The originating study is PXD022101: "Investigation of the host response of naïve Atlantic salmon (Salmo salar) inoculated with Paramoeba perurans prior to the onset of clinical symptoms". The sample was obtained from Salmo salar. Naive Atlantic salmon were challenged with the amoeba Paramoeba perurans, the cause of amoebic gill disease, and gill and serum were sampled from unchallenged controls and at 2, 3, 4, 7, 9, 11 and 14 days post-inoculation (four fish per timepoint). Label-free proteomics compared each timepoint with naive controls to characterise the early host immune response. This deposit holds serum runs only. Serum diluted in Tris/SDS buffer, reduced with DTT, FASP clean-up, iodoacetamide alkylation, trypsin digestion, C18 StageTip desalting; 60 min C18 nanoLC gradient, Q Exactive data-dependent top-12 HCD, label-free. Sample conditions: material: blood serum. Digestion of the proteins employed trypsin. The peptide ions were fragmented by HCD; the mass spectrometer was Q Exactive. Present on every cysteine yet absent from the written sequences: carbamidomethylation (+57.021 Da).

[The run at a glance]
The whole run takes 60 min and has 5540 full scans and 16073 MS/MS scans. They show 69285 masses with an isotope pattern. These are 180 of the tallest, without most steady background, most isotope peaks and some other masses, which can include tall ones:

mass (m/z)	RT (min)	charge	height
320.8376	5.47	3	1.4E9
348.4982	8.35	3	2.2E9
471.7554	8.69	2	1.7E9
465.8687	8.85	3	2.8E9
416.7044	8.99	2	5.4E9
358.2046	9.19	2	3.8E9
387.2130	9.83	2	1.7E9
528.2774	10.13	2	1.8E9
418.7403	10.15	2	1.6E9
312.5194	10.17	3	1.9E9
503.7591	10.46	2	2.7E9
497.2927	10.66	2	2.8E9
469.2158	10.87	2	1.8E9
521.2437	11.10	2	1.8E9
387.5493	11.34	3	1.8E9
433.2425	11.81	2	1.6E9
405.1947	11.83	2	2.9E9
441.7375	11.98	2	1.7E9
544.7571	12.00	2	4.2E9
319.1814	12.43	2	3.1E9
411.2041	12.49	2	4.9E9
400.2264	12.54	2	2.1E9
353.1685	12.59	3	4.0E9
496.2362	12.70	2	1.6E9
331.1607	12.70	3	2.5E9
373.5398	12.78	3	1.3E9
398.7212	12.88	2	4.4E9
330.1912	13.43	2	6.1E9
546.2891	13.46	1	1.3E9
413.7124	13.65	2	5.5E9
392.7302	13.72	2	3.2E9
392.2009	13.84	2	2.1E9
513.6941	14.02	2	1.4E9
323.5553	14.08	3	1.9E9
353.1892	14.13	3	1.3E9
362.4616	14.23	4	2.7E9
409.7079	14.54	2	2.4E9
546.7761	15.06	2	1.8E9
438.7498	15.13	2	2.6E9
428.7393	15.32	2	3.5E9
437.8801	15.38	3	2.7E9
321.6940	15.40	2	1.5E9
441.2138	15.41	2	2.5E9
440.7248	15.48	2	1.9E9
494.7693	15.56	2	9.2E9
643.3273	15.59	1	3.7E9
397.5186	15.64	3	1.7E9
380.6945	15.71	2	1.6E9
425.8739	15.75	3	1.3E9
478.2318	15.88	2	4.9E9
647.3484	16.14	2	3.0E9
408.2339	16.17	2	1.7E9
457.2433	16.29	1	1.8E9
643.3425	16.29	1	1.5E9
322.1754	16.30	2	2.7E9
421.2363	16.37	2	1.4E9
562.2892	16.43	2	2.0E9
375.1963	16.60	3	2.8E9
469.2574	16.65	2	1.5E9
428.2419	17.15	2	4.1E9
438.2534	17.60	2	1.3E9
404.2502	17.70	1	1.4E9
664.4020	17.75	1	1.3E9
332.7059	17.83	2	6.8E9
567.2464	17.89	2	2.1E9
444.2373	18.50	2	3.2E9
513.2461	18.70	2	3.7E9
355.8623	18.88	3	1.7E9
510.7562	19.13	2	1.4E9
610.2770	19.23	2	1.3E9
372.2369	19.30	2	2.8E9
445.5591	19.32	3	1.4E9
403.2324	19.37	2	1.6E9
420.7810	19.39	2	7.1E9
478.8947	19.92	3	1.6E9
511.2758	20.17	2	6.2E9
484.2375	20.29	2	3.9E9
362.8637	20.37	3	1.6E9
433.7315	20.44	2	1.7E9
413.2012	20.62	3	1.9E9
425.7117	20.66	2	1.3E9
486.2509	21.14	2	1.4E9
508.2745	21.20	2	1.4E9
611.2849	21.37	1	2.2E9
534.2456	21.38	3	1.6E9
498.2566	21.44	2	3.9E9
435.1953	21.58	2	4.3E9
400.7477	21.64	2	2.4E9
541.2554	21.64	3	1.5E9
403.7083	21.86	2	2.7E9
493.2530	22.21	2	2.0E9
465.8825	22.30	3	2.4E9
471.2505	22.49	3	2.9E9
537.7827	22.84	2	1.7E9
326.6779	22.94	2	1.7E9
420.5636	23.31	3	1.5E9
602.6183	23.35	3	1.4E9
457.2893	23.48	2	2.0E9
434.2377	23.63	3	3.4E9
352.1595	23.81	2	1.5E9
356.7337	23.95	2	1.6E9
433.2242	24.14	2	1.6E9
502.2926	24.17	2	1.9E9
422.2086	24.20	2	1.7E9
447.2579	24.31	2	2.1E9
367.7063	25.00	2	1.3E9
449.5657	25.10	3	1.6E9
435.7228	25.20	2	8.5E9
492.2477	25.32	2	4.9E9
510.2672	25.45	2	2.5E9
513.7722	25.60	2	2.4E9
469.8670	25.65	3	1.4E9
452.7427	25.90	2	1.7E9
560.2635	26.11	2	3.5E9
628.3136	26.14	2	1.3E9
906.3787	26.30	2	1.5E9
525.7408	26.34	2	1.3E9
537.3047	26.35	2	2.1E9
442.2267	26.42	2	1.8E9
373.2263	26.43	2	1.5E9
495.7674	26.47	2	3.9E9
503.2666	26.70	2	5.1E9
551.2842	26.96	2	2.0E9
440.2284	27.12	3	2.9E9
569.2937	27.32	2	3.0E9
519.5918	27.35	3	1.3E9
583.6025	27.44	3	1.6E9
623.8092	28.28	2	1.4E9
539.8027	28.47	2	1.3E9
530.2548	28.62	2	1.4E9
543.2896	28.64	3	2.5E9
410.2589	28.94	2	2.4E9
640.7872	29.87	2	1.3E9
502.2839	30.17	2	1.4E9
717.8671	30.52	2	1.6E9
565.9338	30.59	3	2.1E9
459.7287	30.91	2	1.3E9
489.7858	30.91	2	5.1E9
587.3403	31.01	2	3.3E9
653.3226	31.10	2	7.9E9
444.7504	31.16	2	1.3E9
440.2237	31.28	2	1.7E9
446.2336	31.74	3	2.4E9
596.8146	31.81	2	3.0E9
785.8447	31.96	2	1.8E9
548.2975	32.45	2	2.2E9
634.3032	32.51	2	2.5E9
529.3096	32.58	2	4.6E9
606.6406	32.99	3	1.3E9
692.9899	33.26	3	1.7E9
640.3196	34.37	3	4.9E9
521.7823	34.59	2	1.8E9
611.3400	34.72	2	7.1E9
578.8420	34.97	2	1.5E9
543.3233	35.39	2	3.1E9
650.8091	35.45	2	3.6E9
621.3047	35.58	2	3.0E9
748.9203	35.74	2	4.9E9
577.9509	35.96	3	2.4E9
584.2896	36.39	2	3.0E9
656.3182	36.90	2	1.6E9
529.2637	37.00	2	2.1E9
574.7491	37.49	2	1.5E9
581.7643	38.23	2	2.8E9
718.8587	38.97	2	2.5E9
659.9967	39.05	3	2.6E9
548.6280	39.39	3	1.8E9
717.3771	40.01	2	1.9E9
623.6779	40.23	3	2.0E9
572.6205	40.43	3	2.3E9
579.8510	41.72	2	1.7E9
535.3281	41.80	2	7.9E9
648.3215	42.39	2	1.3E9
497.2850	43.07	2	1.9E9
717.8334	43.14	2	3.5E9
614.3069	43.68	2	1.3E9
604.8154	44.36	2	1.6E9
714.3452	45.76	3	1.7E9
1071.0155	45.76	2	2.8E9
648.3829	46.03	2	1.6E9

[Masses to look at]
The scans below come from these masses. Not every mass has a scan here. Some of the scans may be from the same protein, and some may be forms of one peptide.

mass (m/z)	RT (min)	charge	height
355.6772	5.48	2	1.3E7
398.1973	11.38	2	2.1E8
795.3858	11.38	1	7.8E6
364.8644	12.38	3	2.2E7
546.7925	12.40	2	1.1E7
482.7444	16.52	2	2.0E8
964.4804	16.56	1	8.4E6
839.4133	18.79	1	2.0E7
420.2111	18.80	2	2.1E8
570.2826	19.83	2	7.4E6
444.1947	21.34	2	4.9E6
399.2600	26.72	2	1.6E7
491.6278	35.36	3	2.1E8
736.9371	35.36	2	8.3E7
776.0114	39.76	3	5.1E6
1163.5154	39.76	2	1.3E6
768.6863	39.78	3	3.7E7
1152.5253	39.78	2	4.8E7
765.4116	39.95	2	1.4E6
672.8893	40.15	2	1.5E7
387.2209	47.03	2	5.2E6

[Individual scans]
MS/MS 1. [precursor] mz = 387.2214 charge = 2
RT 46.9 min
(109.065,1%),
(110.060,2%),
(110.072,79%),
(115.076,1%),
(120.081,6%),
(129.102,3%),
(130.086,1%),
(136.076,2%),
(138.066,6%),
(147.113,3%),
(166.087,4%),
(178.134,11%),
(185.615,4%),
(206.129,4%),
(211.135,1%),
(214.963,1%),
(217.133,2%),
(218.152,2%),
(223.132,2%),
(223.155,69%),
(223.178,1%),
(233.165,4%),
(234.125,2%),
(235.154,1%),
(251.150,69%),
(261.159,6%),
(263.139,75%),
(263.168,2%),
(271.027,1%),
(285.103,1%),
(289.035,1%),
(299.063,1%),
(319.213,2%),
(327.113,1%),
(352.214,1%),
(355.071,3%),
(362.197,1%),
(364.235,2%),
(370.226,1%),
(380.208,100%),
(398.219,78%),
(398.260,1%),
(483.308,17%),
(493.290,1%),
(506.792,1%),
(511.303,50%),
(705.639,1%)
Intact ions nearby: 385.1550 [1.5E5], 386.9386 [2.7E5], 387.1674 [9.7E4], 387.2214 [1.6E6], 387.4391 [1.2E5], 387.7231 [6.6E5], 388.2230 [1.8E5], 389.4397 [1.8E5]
Putative peptide: HIFSAAK
Conf.: more likely than not
Alternative assignments: n/a
Protein: U3 small nucleolar RNA-interacting protein 2 (LOC106583525, A0A1S3P6R5), if the peptide is right
Peak annotations:
- immonium H, 110.072
- immonium F, 120.081
- y1-H2O, 129.102
- y1-NH3, 130.086
- y1, 147.113
- y2, 218.152
- a2, 223.155
- internal IF-CO, 233.165
- b4-H2O++, 234.125
- b2, 251.150
- internal IF, 261.159
- a3, 370.226
- b3-H2O, 380.208
- b3, 398.219

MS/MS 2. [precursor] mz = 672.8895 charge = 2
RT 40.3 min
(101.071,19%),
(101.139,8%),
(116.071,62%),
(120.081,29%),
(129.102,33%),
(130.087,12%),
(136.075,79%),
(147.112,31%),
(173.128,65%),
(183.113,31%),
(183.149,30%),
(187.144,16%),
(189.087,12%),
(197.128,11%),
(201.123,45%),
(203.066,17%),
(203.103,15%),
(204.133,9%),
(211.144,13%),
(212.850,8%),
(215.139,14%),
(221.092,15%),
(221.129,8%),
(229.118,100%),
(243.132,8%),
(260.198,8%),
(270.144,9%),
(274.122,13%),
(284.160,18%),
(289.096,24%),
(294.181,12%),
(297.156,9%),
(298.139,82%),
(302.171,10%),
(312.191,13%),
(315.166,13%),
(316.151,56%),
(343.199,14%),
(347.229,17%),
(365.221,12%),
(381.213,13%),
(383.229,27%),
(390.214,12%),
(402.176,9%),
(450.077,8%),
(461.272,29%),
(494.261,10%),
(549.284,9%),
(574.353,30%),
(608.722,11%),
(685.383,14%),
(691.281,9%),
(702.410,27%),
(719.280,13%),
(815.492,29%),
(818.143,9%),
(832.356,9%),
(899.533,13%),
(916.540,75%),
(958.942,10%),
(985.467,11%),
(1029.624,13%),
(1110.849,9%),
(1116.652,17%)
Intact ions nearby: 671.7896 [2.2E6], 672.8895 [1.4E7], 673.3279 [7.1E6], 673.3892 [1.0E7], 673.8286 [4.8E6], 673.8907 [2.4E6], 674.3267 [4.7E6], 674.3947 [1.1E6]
Putative peptide: LDSITLQINSLK
Conf.: almost certain
Alternative assignments: n/a
Protein: EGF-like domain-containing protein (LOC106606371, A0A1S3S0Q1)
Peak annotations:
- immonium Q, 101.071
- y1-H2O, 129.102
- y1-NH3, 130.087
- y1, 147.112
- internal IT-CO, 187.144
- internal IT-H2O, 197.128
- a2, 201.123
- internal DS, 203.066
- internal IT, 215.139
- b2, 229.118
- y2, 260.198
- internal SIT-H2O, 284.160
- internal INS-H2O, 297.156
- b3-H2O, 298.139
- internal SIT, 302.171
- internal INS, 315.166
- b3, 316.151
- y6-NH3++, 343.199
- y3, 347.229
- y4, 461.272
- y5, 574.353
- y6-NH3, 685.383
- y6, 702.410
- y7, 815.492
- y8-NH3, 899.533
- y8, 916.540
- y9, 1029.624
- y10, 1116.652

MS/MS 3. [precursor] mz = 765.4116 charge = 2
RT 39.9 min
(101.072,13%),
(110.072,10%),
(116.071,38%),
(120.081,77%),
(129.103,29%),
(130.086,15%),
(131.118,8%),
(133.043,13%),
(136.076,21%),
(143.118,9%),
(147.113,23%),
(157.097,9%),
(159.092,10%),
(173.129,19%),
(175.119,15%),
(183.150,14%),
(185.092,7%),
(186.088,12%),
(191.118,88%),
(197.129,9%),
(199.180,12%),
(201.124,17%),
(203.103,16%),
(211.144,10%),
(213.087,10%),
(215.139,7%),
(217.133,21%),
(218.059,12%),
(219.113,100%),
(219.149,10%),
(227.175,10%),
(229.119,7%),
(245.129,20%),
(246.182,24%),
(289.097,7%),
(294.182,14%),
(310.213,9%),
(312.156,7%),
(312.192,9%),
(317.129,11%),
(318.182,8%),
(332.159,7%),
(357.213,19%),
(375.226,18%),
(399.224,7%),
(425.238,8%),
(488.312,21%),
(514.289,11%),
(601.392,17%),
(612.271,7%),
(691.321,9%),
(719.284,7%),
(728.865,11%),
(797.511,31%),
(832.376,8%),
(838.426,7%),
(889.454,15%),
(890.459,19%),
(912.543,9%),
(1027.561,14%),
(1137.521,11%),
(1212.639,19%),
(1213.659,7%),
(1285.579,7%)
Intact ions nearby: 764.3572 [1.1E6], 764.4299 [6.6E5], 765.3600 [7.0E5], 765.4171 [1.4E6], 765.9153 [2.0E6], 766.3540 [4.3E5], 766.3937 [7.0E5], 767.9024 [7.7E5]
Putative peptide: AFVGQDDPVLIEVK
Conf.: almost certain
Alternative assignments: n/a
Protein: EGF-like domain-containing protein (LOC106606371, A0A1S3S0Q1)
Peak annotations:
- immonium Q, 101.072
- immonium F, 120.081
- y1-H2O, 129.103
- y1-NH3, 130.086
- y1, 147.113
- internal VG, 157.097
- internal DP-CO, 185.092
- internal GQ, 186.088
- a2, 191.118
- internal PV, 197.129
- internal LI-CO, 199.180
- internal EV-CO, 201.124
- internal DP, 213.087
- b2, 219.113
- internal LI, 227.175
- internal EV, 229.119
- y2, 246.182
- internal PVL, 310.213
- internal DPV, 312.156
- b3, 318.182
- y3-H2O, 357.213
- y3, 375.226
- internal DPVL, 425.238
- y4, 488.312
- y9++, 514.289
- y5, 601.392
- y7, 797.511
- y8, 912.543
- y9, 1027.561
- y11, 1212.639

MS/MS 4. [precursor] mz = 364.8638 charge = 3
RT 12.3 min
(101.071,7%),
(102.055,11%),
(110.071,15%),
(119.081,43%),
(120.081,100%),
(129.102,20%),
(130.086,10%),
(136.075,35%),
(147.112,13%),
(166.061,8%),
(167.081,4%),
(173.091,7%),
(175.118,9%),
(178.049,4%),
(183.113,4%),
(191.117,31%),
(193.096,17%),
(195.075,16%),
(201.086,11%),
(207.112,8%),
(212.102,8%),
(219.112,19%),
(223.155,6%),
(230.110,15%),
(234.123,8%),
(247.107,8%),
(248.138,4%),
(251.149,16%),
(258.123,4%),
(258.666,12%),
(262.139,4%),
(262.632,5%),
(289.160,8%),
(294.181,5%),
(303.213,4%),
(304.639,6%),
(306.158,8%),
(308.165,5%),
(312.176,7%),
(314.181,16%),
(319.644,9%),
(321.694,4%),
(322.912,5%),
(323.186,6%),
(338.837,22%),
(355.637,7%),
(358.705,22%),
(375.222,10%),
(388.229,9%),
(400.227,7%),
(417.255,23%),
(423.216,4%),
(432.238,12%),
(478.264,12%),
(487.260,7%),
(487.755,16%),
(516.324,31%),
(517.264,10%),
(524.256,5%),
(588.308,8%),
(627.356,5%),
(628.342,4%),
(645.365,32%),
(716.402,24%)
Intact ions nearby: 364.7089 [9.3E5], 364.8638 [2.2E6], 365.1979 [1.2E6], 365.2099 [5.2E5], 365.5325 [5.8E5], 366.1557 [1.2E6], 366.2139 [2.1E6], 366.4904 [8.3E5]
Putative peptide: TQFAEVNRK
Conf.: almost certain
Alternative assignments: n/a
Protein: EGF-like domain-containing protein (LOC106606371, A0A1S3S0Q1)
Peak annotations:
- immonium Q, 101.071
- immonium E, 102.055
- immonium F, 120.081
- y1-H2O, 129.102
- y1-NH3, 130.086
- y1, 147.112
- internal AE-CO, 173.091
- internal FA-CO, 191.117
- internal AE, 201.086
- b2-H2O, 212.102
- internal FA, 219.112
- b2, 230.110
- y4++, 258.666
- y2, 303.213
- y5-H2O++, 314.181
- y5++, 323.186
- y6++, 358.705
- y3-NH3, 400.227
- y3, 417.255
- y7++, 432.238
- y8-H2O++, 487.260
- y8-NH3++, 487.755
- y4, 516.324
- y5-H2O, 627.356
- y5-NH3, 628.342
- y5, 645.365
- y6, 716.402

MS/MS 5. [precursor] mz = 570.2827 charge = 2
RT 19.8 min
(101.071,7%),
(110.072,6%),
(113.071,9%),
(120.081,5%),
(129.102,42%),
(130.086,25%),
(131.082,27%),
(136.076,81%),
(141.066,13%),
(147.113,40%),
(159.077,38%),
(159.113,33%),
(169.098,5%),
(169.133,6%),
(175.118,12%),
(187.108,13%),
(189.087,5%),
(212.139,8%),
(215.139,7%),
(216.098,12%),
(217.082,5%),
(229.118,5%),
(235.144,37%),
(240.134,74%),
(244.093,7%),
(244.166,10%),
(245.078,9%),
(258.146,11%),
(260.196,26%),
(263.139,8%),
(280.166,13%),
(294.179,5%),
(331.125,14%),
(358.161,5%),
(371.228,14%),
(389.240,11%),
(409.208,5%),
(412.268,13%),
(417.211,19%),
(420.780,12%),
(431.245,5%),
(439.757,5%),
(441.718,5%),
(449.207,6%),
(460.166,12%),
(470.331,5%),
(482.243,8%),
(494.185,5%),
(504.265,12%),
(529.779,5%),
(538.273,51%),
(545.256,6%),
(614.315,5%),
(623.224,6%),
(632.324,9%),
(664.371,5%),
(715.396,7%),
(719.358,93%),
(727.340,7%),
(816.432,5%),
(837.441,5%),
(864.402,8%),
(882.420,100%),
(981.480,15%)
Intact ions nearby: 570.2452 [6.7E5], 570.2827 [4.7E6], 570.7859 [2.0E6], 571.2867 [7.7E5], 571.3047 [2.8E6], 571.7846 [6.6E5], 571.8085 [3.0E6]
Putative peptide: ASVYSQDELK
Conf.: almost certain
Alternative assignments: n/a
Protein: EGF-like domain-containing protein (LOC106606371, A0A1S3S0Q1)
Peak annotations:
- immonium Q, 101.071
- y1-H2O, 129.102
- y1-NH3, 130.086
- a2, 131.082
- immonium Y, 136.076
- b2-H2O, 141.066
- y1, 147.113
- b2, 159.077
- internal SV-CO, 159.113
- internal SV-H2O, 169.098
- internal SV, 187.108
- internal SQ, 216.098
- internal DE-CO, 217.082
- internal VY-CO, 235.144
- b3-H2O, 240.134
- internal QD, 244.093
- internal DE, 245.078
- b3, 258.146
- y2, 260.196
- internal VY, 263.139
- internal SQD, 331.125
- internal DEL, 358.161
- y3-H2O, 371.228
- y3, 389.240
- y7++, 441.718
- internal SQDE, 460.166
- y8-H2O++, 482.243
- internal YSQD, 494.185
- y4, 504.265
- y5-H2O, 614.315
- y5, 632.324
- y6, 719.358
- y7-H2O, 864.402
- y7, 882.420
- y8, 981.480

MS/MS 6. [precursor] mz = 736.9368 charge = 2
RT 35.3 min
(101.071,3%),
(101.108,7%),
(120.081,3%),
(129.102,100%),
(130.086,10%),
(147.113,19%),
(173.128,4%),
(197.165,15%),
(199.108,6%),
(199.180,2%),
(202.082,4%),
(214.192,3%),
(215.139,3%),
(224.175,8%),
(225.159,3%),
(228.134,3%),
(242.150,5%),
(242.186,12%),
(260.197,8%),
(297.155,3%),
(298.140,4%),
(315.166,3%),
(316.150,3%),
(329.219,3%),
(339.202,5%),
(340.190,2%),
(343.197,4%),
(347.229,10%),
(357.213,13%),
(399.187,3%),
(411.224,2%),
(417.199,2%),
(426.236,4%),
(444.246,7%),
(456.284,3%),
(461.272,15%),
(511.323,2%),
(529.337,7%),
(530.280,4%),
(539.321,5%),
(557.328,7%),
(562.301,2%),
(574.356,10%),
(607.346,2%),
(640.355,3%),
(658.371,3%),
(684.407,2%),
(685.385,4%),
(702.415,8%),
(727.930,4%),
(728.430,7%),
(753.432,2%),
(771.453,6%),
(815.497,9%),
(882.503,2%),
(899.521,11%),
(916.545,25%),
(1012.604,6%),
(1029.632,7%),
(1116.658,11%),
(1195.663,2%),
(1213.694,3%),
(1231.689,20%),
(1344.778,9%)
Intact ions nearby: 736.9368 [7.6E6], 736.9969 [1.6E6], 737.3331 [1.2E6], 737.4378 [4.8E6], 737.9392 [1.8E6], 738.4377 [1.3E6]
Relative to scan 2, the neutral mass is about 128.09 Da heavier. Recurring here: that scan's y3, y4, y5, y6, y7, y8, y9 and y10. Moved by the same mass: scan 2's b2 to 357.213 (b3 here), b3 to 444.246 (b4 here).
Putative peptide: KLDSITLQINSLK
Conf.: almost certain
Alternative assignments: n/a
Protein: EGF-like domain-containing protein (LOC106606371, A0A1S3S0Q1)
Peak annotations:
- immonium Q, 101.071
- a1, 101.108
- y1-H2O, 129.102
- y1-NH3, 130.086
- y1, 147.113
- internal NS, 202.082
- a2, 214.192
- internal IT, 215.139
- b2-H2O, 224.175
- b2-NH3, 225.159
- internal IN, 228.134
- internal LQ, 242.150
- b2, 242.186
- y2, 260.197
- internal INS-H2O, 297.155
- internal LDS-H2O, 298.140
- internal INS, 315.166
- internal LDS, 316.150
- a3, 329.219
- b3-H2O, 339.202
- b3-NH3, 340.190
- y6-NH3++, 343.197
- y3, 347.229
- b3, 357.213
- internal DSIT, 417.199
- b4-H2O, 426.236
- b4, 444.246
- internal ITLQ, 456.284
- y4, 461.272
- a5, 529.337
- b5-H2O, 539.321
- b5, 557.328
- y5, 574.356
- b11++, 607.346
- b6, 658.371
- y6-H2O, 684.407
- y6-NH3, 685.385
- y6, 702.415
- precursor-H2O++, 727.930
- precursor-NH3++, 728.430
- y7, 815.497
- b8, 899.521
- y8, 916.545
- b9, 1012.604
- y9, 1029.632
- y10, 1116.658
- b11-H2O, 1195.663
- y11, 1231.689
- y12, 1344.778

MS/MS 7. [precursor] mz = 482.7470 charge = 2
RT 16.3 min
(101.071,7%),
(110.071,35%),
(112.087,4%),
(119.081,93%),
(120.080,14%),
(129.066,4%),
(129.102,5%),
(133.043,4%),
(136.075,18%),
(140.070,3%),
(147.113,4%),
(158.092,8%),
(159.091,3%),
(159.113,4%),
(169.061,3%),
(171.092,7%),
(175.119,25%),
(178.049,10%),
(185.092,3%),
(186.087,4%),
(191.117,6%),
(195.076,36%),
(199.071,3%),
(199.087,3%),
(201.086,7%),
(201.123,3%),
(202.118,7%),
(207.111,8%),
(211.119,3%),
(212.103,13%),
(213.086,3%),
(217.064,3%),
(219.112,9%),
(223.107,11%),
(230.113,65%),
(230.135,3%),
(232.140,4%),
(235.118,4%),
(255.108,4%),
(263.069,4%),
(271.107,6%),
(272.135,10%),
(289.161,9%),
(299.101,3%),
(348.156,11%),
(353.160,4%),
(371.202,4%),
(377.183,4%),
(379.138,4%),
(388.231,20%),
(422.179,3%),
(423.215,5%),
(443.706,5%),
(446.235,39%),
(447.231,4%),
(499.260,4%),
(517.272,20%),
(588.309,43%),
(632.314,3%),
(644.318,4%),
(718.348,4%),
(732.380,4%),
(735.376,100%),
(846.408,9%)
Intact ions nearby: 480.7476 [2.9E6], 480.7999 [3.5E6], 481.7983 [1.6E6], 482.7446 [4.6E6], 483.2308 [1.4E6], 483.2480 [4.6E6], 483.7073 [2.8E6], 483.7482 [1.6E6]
Against scan 4, this peptide measures about 128.09 Da lighter. The peaks in common include scan 4's b2. Shifted by that mass: scan 4's y2 to 175.119 (y1 here), y3 to 289.161 (y2 here), y4 to 388.231 (y3 here), y5 to 517.272 (y4 here), y6 to 588.309 (y5 here).
Putative peptide: TQFAEVNR
Conf.: almost certain
Alternative assignments: n/a
Protein: EGF-like domain-containing protein (LOC106606371, A0A1S3S0Q1)
Peak annotations:
- immonium Q, 101.071
- immonium R-NH3, 112.087
- immonium F, 120.080
- y1-NH3, 158.092
- y1, 175.119
- internal FA-CO, 191.117
- internal AE, 201.086
- a2, 202.118
- b2-H2O, 212.103
- b2-NH3, 213.086
- internal FA, 219.112
- b2, 230.113
- y2-NH3, 272.135
- y2, 289.161
- internal FAE, 348.156
- y3-NH3, 371.202
- b3, 377.183
- y3, 388.231
- y7-H2O++, 423.215
- y4-H2O, 499.260
- y4, 517.272
- y5, 588.309
- y6-NH3, 718.348
- y6, 735.376
- y7-NH3, 846.408

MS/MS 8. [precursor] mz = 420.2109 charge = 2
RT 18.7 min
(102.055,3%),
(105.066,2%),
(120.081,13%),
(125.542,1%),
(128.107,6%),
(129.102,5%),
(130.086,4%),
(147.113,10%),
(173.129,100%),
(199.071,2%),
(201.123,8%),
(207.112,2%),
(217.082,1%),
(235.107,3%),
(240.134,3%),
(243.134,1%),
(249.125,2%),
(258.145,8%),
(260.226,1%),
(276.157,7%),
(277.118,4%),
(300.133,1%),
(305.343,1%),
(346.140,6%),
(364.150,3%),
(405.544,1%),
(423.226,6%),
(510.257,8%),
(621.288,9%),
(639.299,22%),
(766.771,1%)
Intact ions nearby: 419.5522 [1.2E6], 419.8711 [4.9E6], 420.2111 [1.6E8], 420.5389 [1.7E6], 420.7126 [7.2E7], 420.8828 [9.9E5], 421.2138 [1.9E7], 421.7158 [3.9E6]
Putative peptide: SIESFEK
Conf.: almost certain
Alternative assignments: n/a
Protein: EGF-like domain-containing protein (LOC106606371, A0A1S3S0Q1)
Peak annotations:
- immonium E, 102.055
- immonium F, 120.081
- y1-H2O, 129.102
- y1-NH3, 130.086
- y1, 147.113
- a2, 173.129
- internal ES-H2O, 199.071
- b2, 201.123
- internal SF-CO, 207.112
- internal ES, 217.082
- internal SF, 235.107
- internal IE, 243.134
- internal FE-CO, 249.125
- y2-H2O, 258.145
- y2, 276.157
- internal FE, 277.118
- internal ESF-H2O, 346.140
- internal ESF, 364.150
- y3, 423.226
- y4, 510.257
- y5-H2O, 621.288
- y5, 639.299

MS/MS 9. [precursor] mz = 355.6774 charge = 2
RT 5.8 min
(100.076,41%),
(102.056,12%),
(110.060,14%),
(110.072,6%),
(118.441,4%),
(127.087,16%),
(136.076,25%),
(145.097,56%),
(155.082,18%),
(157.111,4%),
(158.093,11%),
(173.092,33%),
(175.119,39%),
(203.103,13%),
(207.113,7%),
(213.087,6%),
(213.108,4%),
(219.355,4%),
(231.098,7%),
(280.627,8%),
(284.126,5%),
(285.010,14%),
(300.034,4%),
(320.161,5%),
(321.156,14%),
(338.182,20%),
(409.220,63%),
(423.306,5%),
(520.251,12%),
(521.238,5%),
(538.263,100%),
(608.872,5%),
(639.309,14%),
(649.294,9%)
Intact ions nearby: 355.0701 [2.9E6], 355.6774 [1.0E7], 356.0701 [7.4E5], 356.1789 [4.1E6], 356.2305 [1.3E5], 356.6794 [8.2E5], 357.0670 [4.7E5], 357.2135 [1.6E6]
Putative peptide: TANGGYK
Conf.: about even
Alternative assignments: n/a
Protein: Zinc finger and BTB domain-containing protein 38 (LOC123723834, A0ABM3DCK2), if the peptide is right
Peak annotations:
- immonium Y, 136.076
- a2, 145.097
- b2-H2O, 155.082
- b2, 173.092
- y5-NH3, 521.238
- y5, 538.263

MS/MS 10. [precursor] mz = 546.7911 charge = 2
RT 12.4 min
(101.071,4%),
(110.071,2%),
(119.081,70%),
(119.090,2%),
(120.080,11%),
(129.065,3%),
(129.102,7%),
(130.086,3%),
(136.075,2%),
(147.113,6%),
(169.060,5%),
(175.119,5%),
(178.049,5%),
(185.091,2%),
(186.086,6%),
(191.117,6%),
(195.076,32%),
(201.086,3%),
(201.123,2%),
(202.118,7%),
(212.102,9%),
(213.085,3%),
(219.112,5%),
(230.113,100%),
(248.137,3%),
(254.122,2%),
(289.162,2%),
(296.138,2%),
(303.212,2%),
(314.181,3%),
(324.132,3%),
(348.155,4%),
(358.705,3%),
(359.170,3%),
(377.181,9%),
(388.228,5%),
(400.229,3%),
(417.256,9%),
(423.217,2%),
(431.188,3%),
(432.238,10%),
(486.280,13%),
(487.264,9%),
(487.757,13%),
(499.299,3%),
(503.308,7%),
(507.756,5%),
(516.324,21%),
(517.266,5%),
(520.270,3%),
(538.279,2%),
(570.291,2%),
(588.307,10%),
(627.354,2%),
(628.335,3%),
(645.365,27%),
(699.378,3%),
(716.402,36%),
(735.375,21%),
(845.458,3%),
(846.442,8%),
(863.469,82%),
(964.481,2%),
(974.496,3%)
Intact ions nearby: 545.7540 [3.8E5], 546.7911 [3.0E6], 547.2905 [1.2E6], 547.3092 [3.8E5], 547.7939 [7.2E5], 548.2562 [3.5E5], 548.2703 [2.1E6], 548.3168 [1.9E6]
Same neutral mass as scan 4, at another charge and at about the same time. Recurring here: that scan's y1, y2, y3, y4, y5, y6, y6++ and y7++.
Putative peptide: TQFAEVNRK
Conf.: almost certain
Alternative assignments: n/a
Protein: EGF-like domain-containing protein (LOC106606371, A0A1S3S0Q1)
Peak annotations:
- immonium Q, 101.071
- immonium F, 120.080
- y1-H2O, 129.102
- y1-NH3, 130.086
- y1, 147.113
- internal FA-CO, 191.117
- internal AE, 201.086
- a2, 202.118
- b2-H2O, 212.102
- b2-NH3, 213.085
- internal FA, 219.112
- b2, 230.113
- y2, 303.212
- y5-H2O++, 314.181
- internal FAE, 348.155
- y6++, 358.705
- b3-H2O, 359.170
- b3, 377.181
- y3-NH3, 400.229
- y3, 417.256
- b4-NH3, 431.188
- y7++, 432.238
- y8-H2O++, 487.264
- y8-NH3++, 487.757
- y4-NH3, 499.299
- y4, 516.324
- precursor-NH3++, 538.279
- y5-H2O, 627.354
- y5-NH3, 628.335
- y5, 645.365
- y6-NH3, 699.378
- y6, 716.402
- y7-H2O, 845.458
- y7-NH3, 846.442
- y7, 863.469
- y8-NH3, 974.496

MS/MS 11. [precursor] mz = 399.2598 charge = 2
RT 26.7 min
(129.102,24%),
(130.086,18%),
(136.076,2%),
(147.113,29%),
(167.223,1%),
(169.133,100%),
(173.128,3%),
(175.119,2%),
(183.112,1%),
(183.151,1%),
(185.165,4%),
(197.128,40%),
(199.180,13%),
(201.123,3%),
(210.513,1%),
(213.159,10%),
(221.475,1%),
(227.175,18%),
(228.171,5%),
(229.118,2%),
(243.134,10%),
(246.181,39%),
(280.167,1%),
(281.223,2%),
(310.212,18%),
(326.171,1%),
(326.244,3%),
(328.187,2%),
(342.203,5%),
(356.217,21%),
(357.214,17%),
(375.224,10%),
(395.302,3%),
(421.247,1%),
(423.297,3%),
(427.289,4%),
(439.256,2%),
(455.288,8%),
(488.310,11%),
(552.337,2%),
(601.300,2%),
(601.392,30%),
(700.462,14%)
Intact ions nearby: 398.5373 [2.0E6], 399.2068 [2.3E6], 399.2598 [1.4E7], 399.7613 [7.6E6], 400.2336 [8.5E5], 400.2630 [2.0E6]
Compared with scan 3, the neutral mass is about 732.30 Da lighter. Recurring here: scan 3's y1, y2, y3, y4 and y5.
Putative peptide: PVLIEVK
Conf.: almost certain
Alternative assignments: n/a
Protein: EGF-like domain-containing protein (LOC106606371, A0A1S3S0Q1)
Peak annotations:
- y1-H2O, 129.102
- y1-NH3, 130.086
- y1, 147.113
- a2, 169.133
- internal VL-CO, 185.165
- b2, 197.128
- internal LI-CO, 199.180
- internal EV-CO, 201.123
- internal VL, 213.159
- internal LI, 227.175
- y2-H2O, 228.171
- internal EV, 229.118
- internal IE, 243.134
- y2, 246.181
- b3, 310.212
- internal VLI, 326.244
- internal IEV, 342.203
- internal LIE, 356.217
- y3-H2O, 357.214
- y3, 375.224
- a4, 395.302
- b4, 423.297
- internal VLIE, 455.288
- y4, 488.310
- b5, 552.337
- y5, 601.392
- y6, 700.462

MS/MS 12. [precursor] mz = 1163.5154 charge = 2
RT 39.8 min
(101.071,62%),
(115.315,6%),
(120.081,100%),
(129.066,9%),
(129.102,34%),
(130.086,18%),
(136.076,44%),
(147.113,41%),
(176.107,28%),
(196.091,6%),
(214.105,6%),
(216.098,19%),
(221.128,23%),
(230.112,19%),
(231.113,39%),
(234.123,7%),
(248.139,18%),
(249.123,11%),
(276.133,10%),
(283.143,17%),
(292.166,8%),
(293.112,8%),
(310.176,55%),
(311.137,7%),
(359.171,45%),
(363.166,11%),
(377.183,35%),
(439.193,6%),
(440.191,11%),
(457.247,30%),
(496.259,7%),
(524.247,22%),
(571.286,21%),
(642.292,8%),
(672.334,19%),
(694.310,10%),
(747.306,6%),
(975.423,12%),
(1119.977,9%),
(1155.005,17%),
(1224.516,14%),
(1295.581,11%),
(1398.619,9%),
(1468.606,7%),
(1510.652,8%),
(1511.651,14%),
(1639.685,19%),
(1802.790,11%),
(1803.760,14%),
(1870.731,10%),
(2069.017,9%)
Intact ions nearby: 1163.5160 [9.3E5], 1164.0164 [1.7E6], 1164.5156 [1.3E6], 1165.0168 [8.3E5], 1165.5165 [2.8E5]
Putative peptide: FTQFYENTATENSVTNFYK with a sodium ion in place of a proton (+21.982 Da); the site is not settled
Conf.: highly likely
Alternative assignments: n/a
Protein: EGF-like domain-containing protein (LOC106606371, A0A1S3S0Q1)
Peak annotations:
- immonium Q, 101.071
- immonium F, 120.081
- y1-H2O, 129.102
- y1-NH3, 130.086
- immonium Y, 136.076
- y1, 147.113
- internal NT, 216.098
- a2, 221.128
- internal TQ, 230.112
- b2-H2O, 231.113
- internal QF-CO, 248.139
- b2, 249.123
- internal QF, 276.133
- internal FY-CO, 283.143
- y2-H2O, 292.166
- internal YE, 293.112
- y2, 310.176
- internal FY, 311.137
- b3-H2O, 359.171
- internal TNF, 363.166
- b3, 377.183
- y3, 457.247
- b4, 524.247
- y4, 571.286
- y5, 672.334
- y16++, 975.423
- precursor-NH3++, 1155.005
- y11, 1295.581
- b12, 1468.606
- y13, 1510.652
- y13 isotope, 1511.651
- y15, 1802.790

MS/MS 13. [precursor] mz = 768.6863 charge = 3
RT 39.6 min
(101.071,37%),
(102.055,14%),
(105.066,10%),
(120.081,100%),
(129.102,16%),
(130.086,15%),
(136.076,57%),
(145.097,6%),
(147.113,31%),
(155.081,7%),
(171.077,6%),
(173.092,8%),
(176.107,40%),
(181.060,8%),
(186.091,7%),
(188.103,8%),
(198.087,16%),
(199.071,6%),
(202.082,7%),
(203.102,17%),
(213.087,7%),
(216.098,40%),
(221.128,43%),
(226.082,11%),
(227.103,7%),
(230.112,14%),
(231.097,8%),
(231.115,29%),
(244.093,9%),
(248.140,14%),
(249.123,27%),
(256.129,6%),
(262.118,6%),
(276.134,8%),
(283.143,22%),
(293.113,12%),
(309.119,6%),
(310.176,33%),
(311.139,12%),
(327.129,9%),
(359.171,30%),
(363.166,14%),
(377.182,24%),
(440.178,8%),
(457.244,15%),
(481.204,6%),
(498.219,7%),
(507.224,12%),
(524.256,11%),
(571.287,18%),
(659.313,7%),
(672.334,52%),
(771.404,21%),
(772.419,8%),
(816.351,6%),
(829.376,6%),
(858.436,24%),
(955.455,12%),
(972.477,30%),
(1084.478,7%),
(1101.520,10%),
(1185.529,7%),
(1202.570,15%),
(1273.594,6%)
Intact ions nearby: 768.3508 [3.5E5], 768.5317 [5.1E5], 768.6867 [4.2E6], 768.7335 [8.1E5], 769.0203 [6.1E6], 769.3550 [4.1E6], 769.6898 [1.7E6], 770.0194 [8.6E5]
Compared with scan 12, the neutral mass is about 21.98 Da lighter. Recurring here: that scan's b2, b3, y1, y2, y3, y4 and y5. Shifted by that mass: that scan's y11 to 1273.594.
Putative peptide: FTQFYENTATENSVTNFYK
Conf.: almost certain
Alternative assignments: n/a
Protein: EGF-like domain-containing protein (LOC106606371, A0A1S3S0Q1)
Peak annotations:
- immonium Q, 101.071
- immonium E, 102.055
- immonium F, 120.081
- y1-H2O, 129.102
- y1-NH3, 130.086
- immonium Y, 136.076
- internal TA-CO, 145.097
- y1, 147.113
- internal TA-H2O, 155.081
- internal TA, 173.092
- internal NT-CO, 188.103
- internal NT-H2O, 198.087
- internal NS, 202.082
- internal TE-CO, 203.102
- internal TE-H2O, 213.087
- internal NT, 216.098
- a2, 221.128
- internal EN-H2O, 226.082
- internal TQ, 230.112
- internal TE, 231.097
- b2-H2O, 231.115
- internal EN, 244.093
- internal QF-CO, 248.140
- b2, 249.123
- internal NF, 262.118
- internal QF, 276.134
- internal FY-CO, 283.143
- internal YE, 293.113
- y2, 310.176
- internal FY, 311.139
- b3-H2O, 359.171
- internal TNF, 363.166
- b3, 377.182
- internal FYE, 440.178
- y3, 457.244
- b4-NH3, 507.224
- y4, 571.287
- y5, 672.334
- y6, 771.404
- b6, 816.351
- y7, 858.436
- y8-NH3, 955.455
- y8, 972.477
- b9-H2O, 1084.478
- y9, 1101.520
- b10-H2O, 1185.529
- y10, 1202.570
- y11, 1273.594

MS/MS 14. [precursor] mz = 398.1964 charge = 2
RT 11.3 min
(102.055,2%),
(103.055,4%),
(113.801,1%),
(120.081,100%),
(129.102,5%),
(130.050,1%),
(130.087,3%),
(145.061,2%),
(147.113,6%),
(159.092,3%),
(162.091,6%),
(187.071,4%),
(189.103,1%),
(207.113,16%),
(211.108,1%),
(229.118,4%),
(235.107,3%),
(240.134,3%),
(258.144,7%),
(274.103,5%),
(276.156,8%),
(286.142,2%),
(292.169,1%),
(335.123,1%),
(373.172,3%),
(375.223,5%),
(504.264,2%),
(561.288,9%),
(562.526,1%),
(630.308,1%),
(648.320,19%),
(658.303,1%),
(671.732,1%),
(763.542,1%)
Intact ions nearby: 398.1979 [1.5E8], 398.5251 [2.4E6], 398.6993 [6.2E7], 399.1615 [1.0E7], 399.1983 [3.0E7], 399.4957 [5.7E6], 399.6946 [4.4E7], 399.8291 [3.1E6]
Putative peptide: FSGEVEK
Conf.: almost certain
Alternative assignments: n/a
Protein: EGF-like domain-containing protein (LOC106606371, A0A1S3S0Q1)
Peak annotations:
- immonium E, 102.055
- immonium F, 120.081
- y1-H2O, 129.102
- y1-NH3, 130.087
- internal SG, 145.061
- y1, 147.113
- internal GE, 187.071
- a2, 207.113
- internal EV-H2O, 211.108
- internal EV, 229.118
- b2, 235.107
- y2-H2O, 258.144
- internal SGE, 274.103
- y2, 276.156
- internal GEV, 286.142
- internal SGEV, 373.172
- y3, 375.223
- y4, 504.264
- y5, 561.288
- y6-H2O, 630.308
- y6, 648.320

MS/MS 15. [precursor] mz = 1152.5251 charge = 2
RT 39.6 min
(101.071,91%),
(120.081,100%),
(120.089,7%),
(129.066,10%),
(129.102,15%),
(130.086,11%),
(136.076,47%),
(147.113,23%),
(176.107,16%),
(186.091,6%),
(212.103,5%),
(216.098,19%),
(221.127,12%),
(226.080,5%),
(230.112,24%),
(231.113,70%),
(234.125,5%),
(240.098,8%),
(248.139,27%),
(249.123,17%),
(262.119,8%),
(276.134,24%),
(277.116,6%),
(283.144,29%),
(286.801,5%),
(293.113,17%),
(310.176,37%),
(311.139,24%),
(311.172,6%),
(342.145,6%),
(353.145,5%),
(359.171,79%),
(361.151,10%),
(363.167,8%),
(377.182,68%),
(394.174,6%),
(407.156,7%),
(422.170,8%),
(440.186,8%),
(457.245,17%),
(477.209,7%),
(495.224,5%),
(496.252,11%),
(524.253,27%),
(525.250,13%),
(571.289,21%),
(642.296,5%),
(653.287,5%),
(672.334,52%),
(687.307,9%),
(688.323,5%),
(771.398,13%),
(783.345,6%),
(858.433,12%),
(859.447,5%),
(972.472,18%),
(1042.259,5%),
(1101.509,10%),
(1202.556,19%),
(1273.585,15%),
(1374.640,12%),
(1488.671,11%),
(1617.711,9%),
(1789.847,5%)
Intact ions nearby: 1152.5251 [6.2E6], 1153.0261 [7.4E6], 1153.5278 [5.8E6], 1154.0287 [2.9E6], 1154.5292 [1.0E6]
The same neutral mass as scan 13, at another charge and at about the same time. Shared peaks include scan 13's y4, y5, y6, y7, y8, y9, y10 and y11.
Putative peptide: FTQFYENTATENSVTNFYK
Conf.: almost certain
Alternative assignments: n/a
Protein: EGF-like domain-containing protein (LOC106606371, A0A1S3S0Q1)
Peak annotations:
- immonium Q, 101.071
- immonium F, 120.081
- y1-H2O, 129.102
- y1-NH3, 130.086
- immonium Y, 136.076
- y1, 147.113
- internal TQ-H2O, 212.103
- internal NT, 216.098
- a2, 221.127
- internal TQ, 230.112
- b2-H2O, 231.113
- internal NF-CO, 234.125
- internal QF-CO, 248.139
- b2, 249.123
- internal NF, 262.119
- internal QF, 276.134
- internal FY-CO, 283.144
- internal YE, 293.113
- y2, 310.176
- internal FY, 311.139
- b3-H2O, 359.171
- internal TNF, 363.167
- b3, 377.182
- internal YEN, 407.156
- y3, 457.245
- a4, 496.252
- b4, 524.253
- y4, 571.289
- y5, 672.334
- b5, 687.307
- y6, 771.398
- y7, 858.433
- y8, 972.472
- y9, 1101.509
- y10, 1202.556
- y11, 1273.585
- y12, 1374.640
- y13, 1488.671
- y14, 1617.711

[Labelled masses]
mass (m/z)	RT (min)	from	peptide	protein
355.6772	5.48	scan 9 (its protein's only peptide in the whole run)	TANGGYK (uncertain)	Zinc finger and BTB domain-containing protein 38 (A0ABM3DCK2), if the peptide is right (rests on one peptide)
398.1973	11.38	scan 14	FSGEVEK	EGF-like domain-containing protein (A0A1S3S0Q1)
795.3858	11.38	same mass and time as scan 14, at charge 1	FSGEVEK	EGF-like domain-containing protein (A0A1S3S0Q1)
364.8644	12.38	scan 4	TQFAEVNRK	EGF-like domain-containing protein (A0A1S3S0Q1)
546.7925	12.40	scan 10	TQFAEVNRK	EGF-like domain-containing protein (A0A1S3S0Q1)
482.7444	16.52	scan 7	TQFAEVNR	EGF-like domain-containing protein (A0A1S3S0Q1)
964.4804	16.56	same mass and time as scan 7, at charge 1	TQFAEVNR	EGF-like domain-containing protein (A0A1S3S0Q1)
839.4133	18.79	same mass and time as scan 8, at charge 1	SIESFEK	EGF-like domain-containing protein (A0A1S3S0Q1)
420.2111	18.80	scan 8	SIESFEK	EGF-like domain-containing protein (A0A1S3S0Q1)
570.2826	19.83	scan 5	ASVYSQDELK	EGF-like domain-containing protein (A0A1S3S0Q1)
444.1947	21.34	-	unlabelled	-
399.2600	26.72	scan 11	PVLIEVK	EGF-like domain-containing protein (A0A1S3S0Q1)
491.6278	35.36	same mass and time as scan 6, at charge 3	KLDSITLQINSLK	EGF-like domain-containing protein (A0A1S3S0Q1)
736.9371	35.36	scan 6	KLDSITLQINSLK	EGF-like domain-containing protein (A0A1S3S0Q1)
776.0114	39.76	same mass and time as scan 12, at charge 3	FTQFYENTATENSVTNFYK, carrying a sodium ion in place of a proton (+21.982 Da) at an undetermined site	EGF-like domain-containing protein (A0A1S3S0Q1)
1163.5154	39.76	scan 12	FTQFYENTATENSVTNFYK, carrying a sodium ion in place of a proton (+21.982 Da) at an undetermined site	EGF-like domain-containing protein (A0A1S3S0Q1)
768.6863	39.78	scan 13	FTQFYENTATENSVTNFYK	EGF-like domain-containing protein (A0A1S3S0Q1)
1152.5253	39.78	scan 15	FTQFYENTATENSVTNFYK	EGF-like domain-containing protein (A0A1S3S0Q1)
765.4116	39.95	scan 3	AFVGQDDPVLIEVK	EGF-like domain-containing protein (A0A1S3S0Q1)
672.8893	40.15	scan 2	LDSITLQINSLK	EGF-like domain-containing protein (A0A1S3S0Q1)
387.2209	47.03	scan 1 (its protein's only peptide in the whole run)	HIFSAAK (uncertain)	U3 small nucleolar RNA-interacting protein 2 (A0A1S3P6R5), if the peptide is right (rests on one peptide)

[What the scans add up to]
- Scans 2, 3, 4, 5, 6, 7, 8, 10, 11, 12, 13, 14 and 15: 10 peptides of EGF-like domain-containing protein (LOC106606371, A0A1S3S0Q1). These scans cover residues 36-42, 90-124, 133-142, 173-191 and 212-218 of its 512 residues.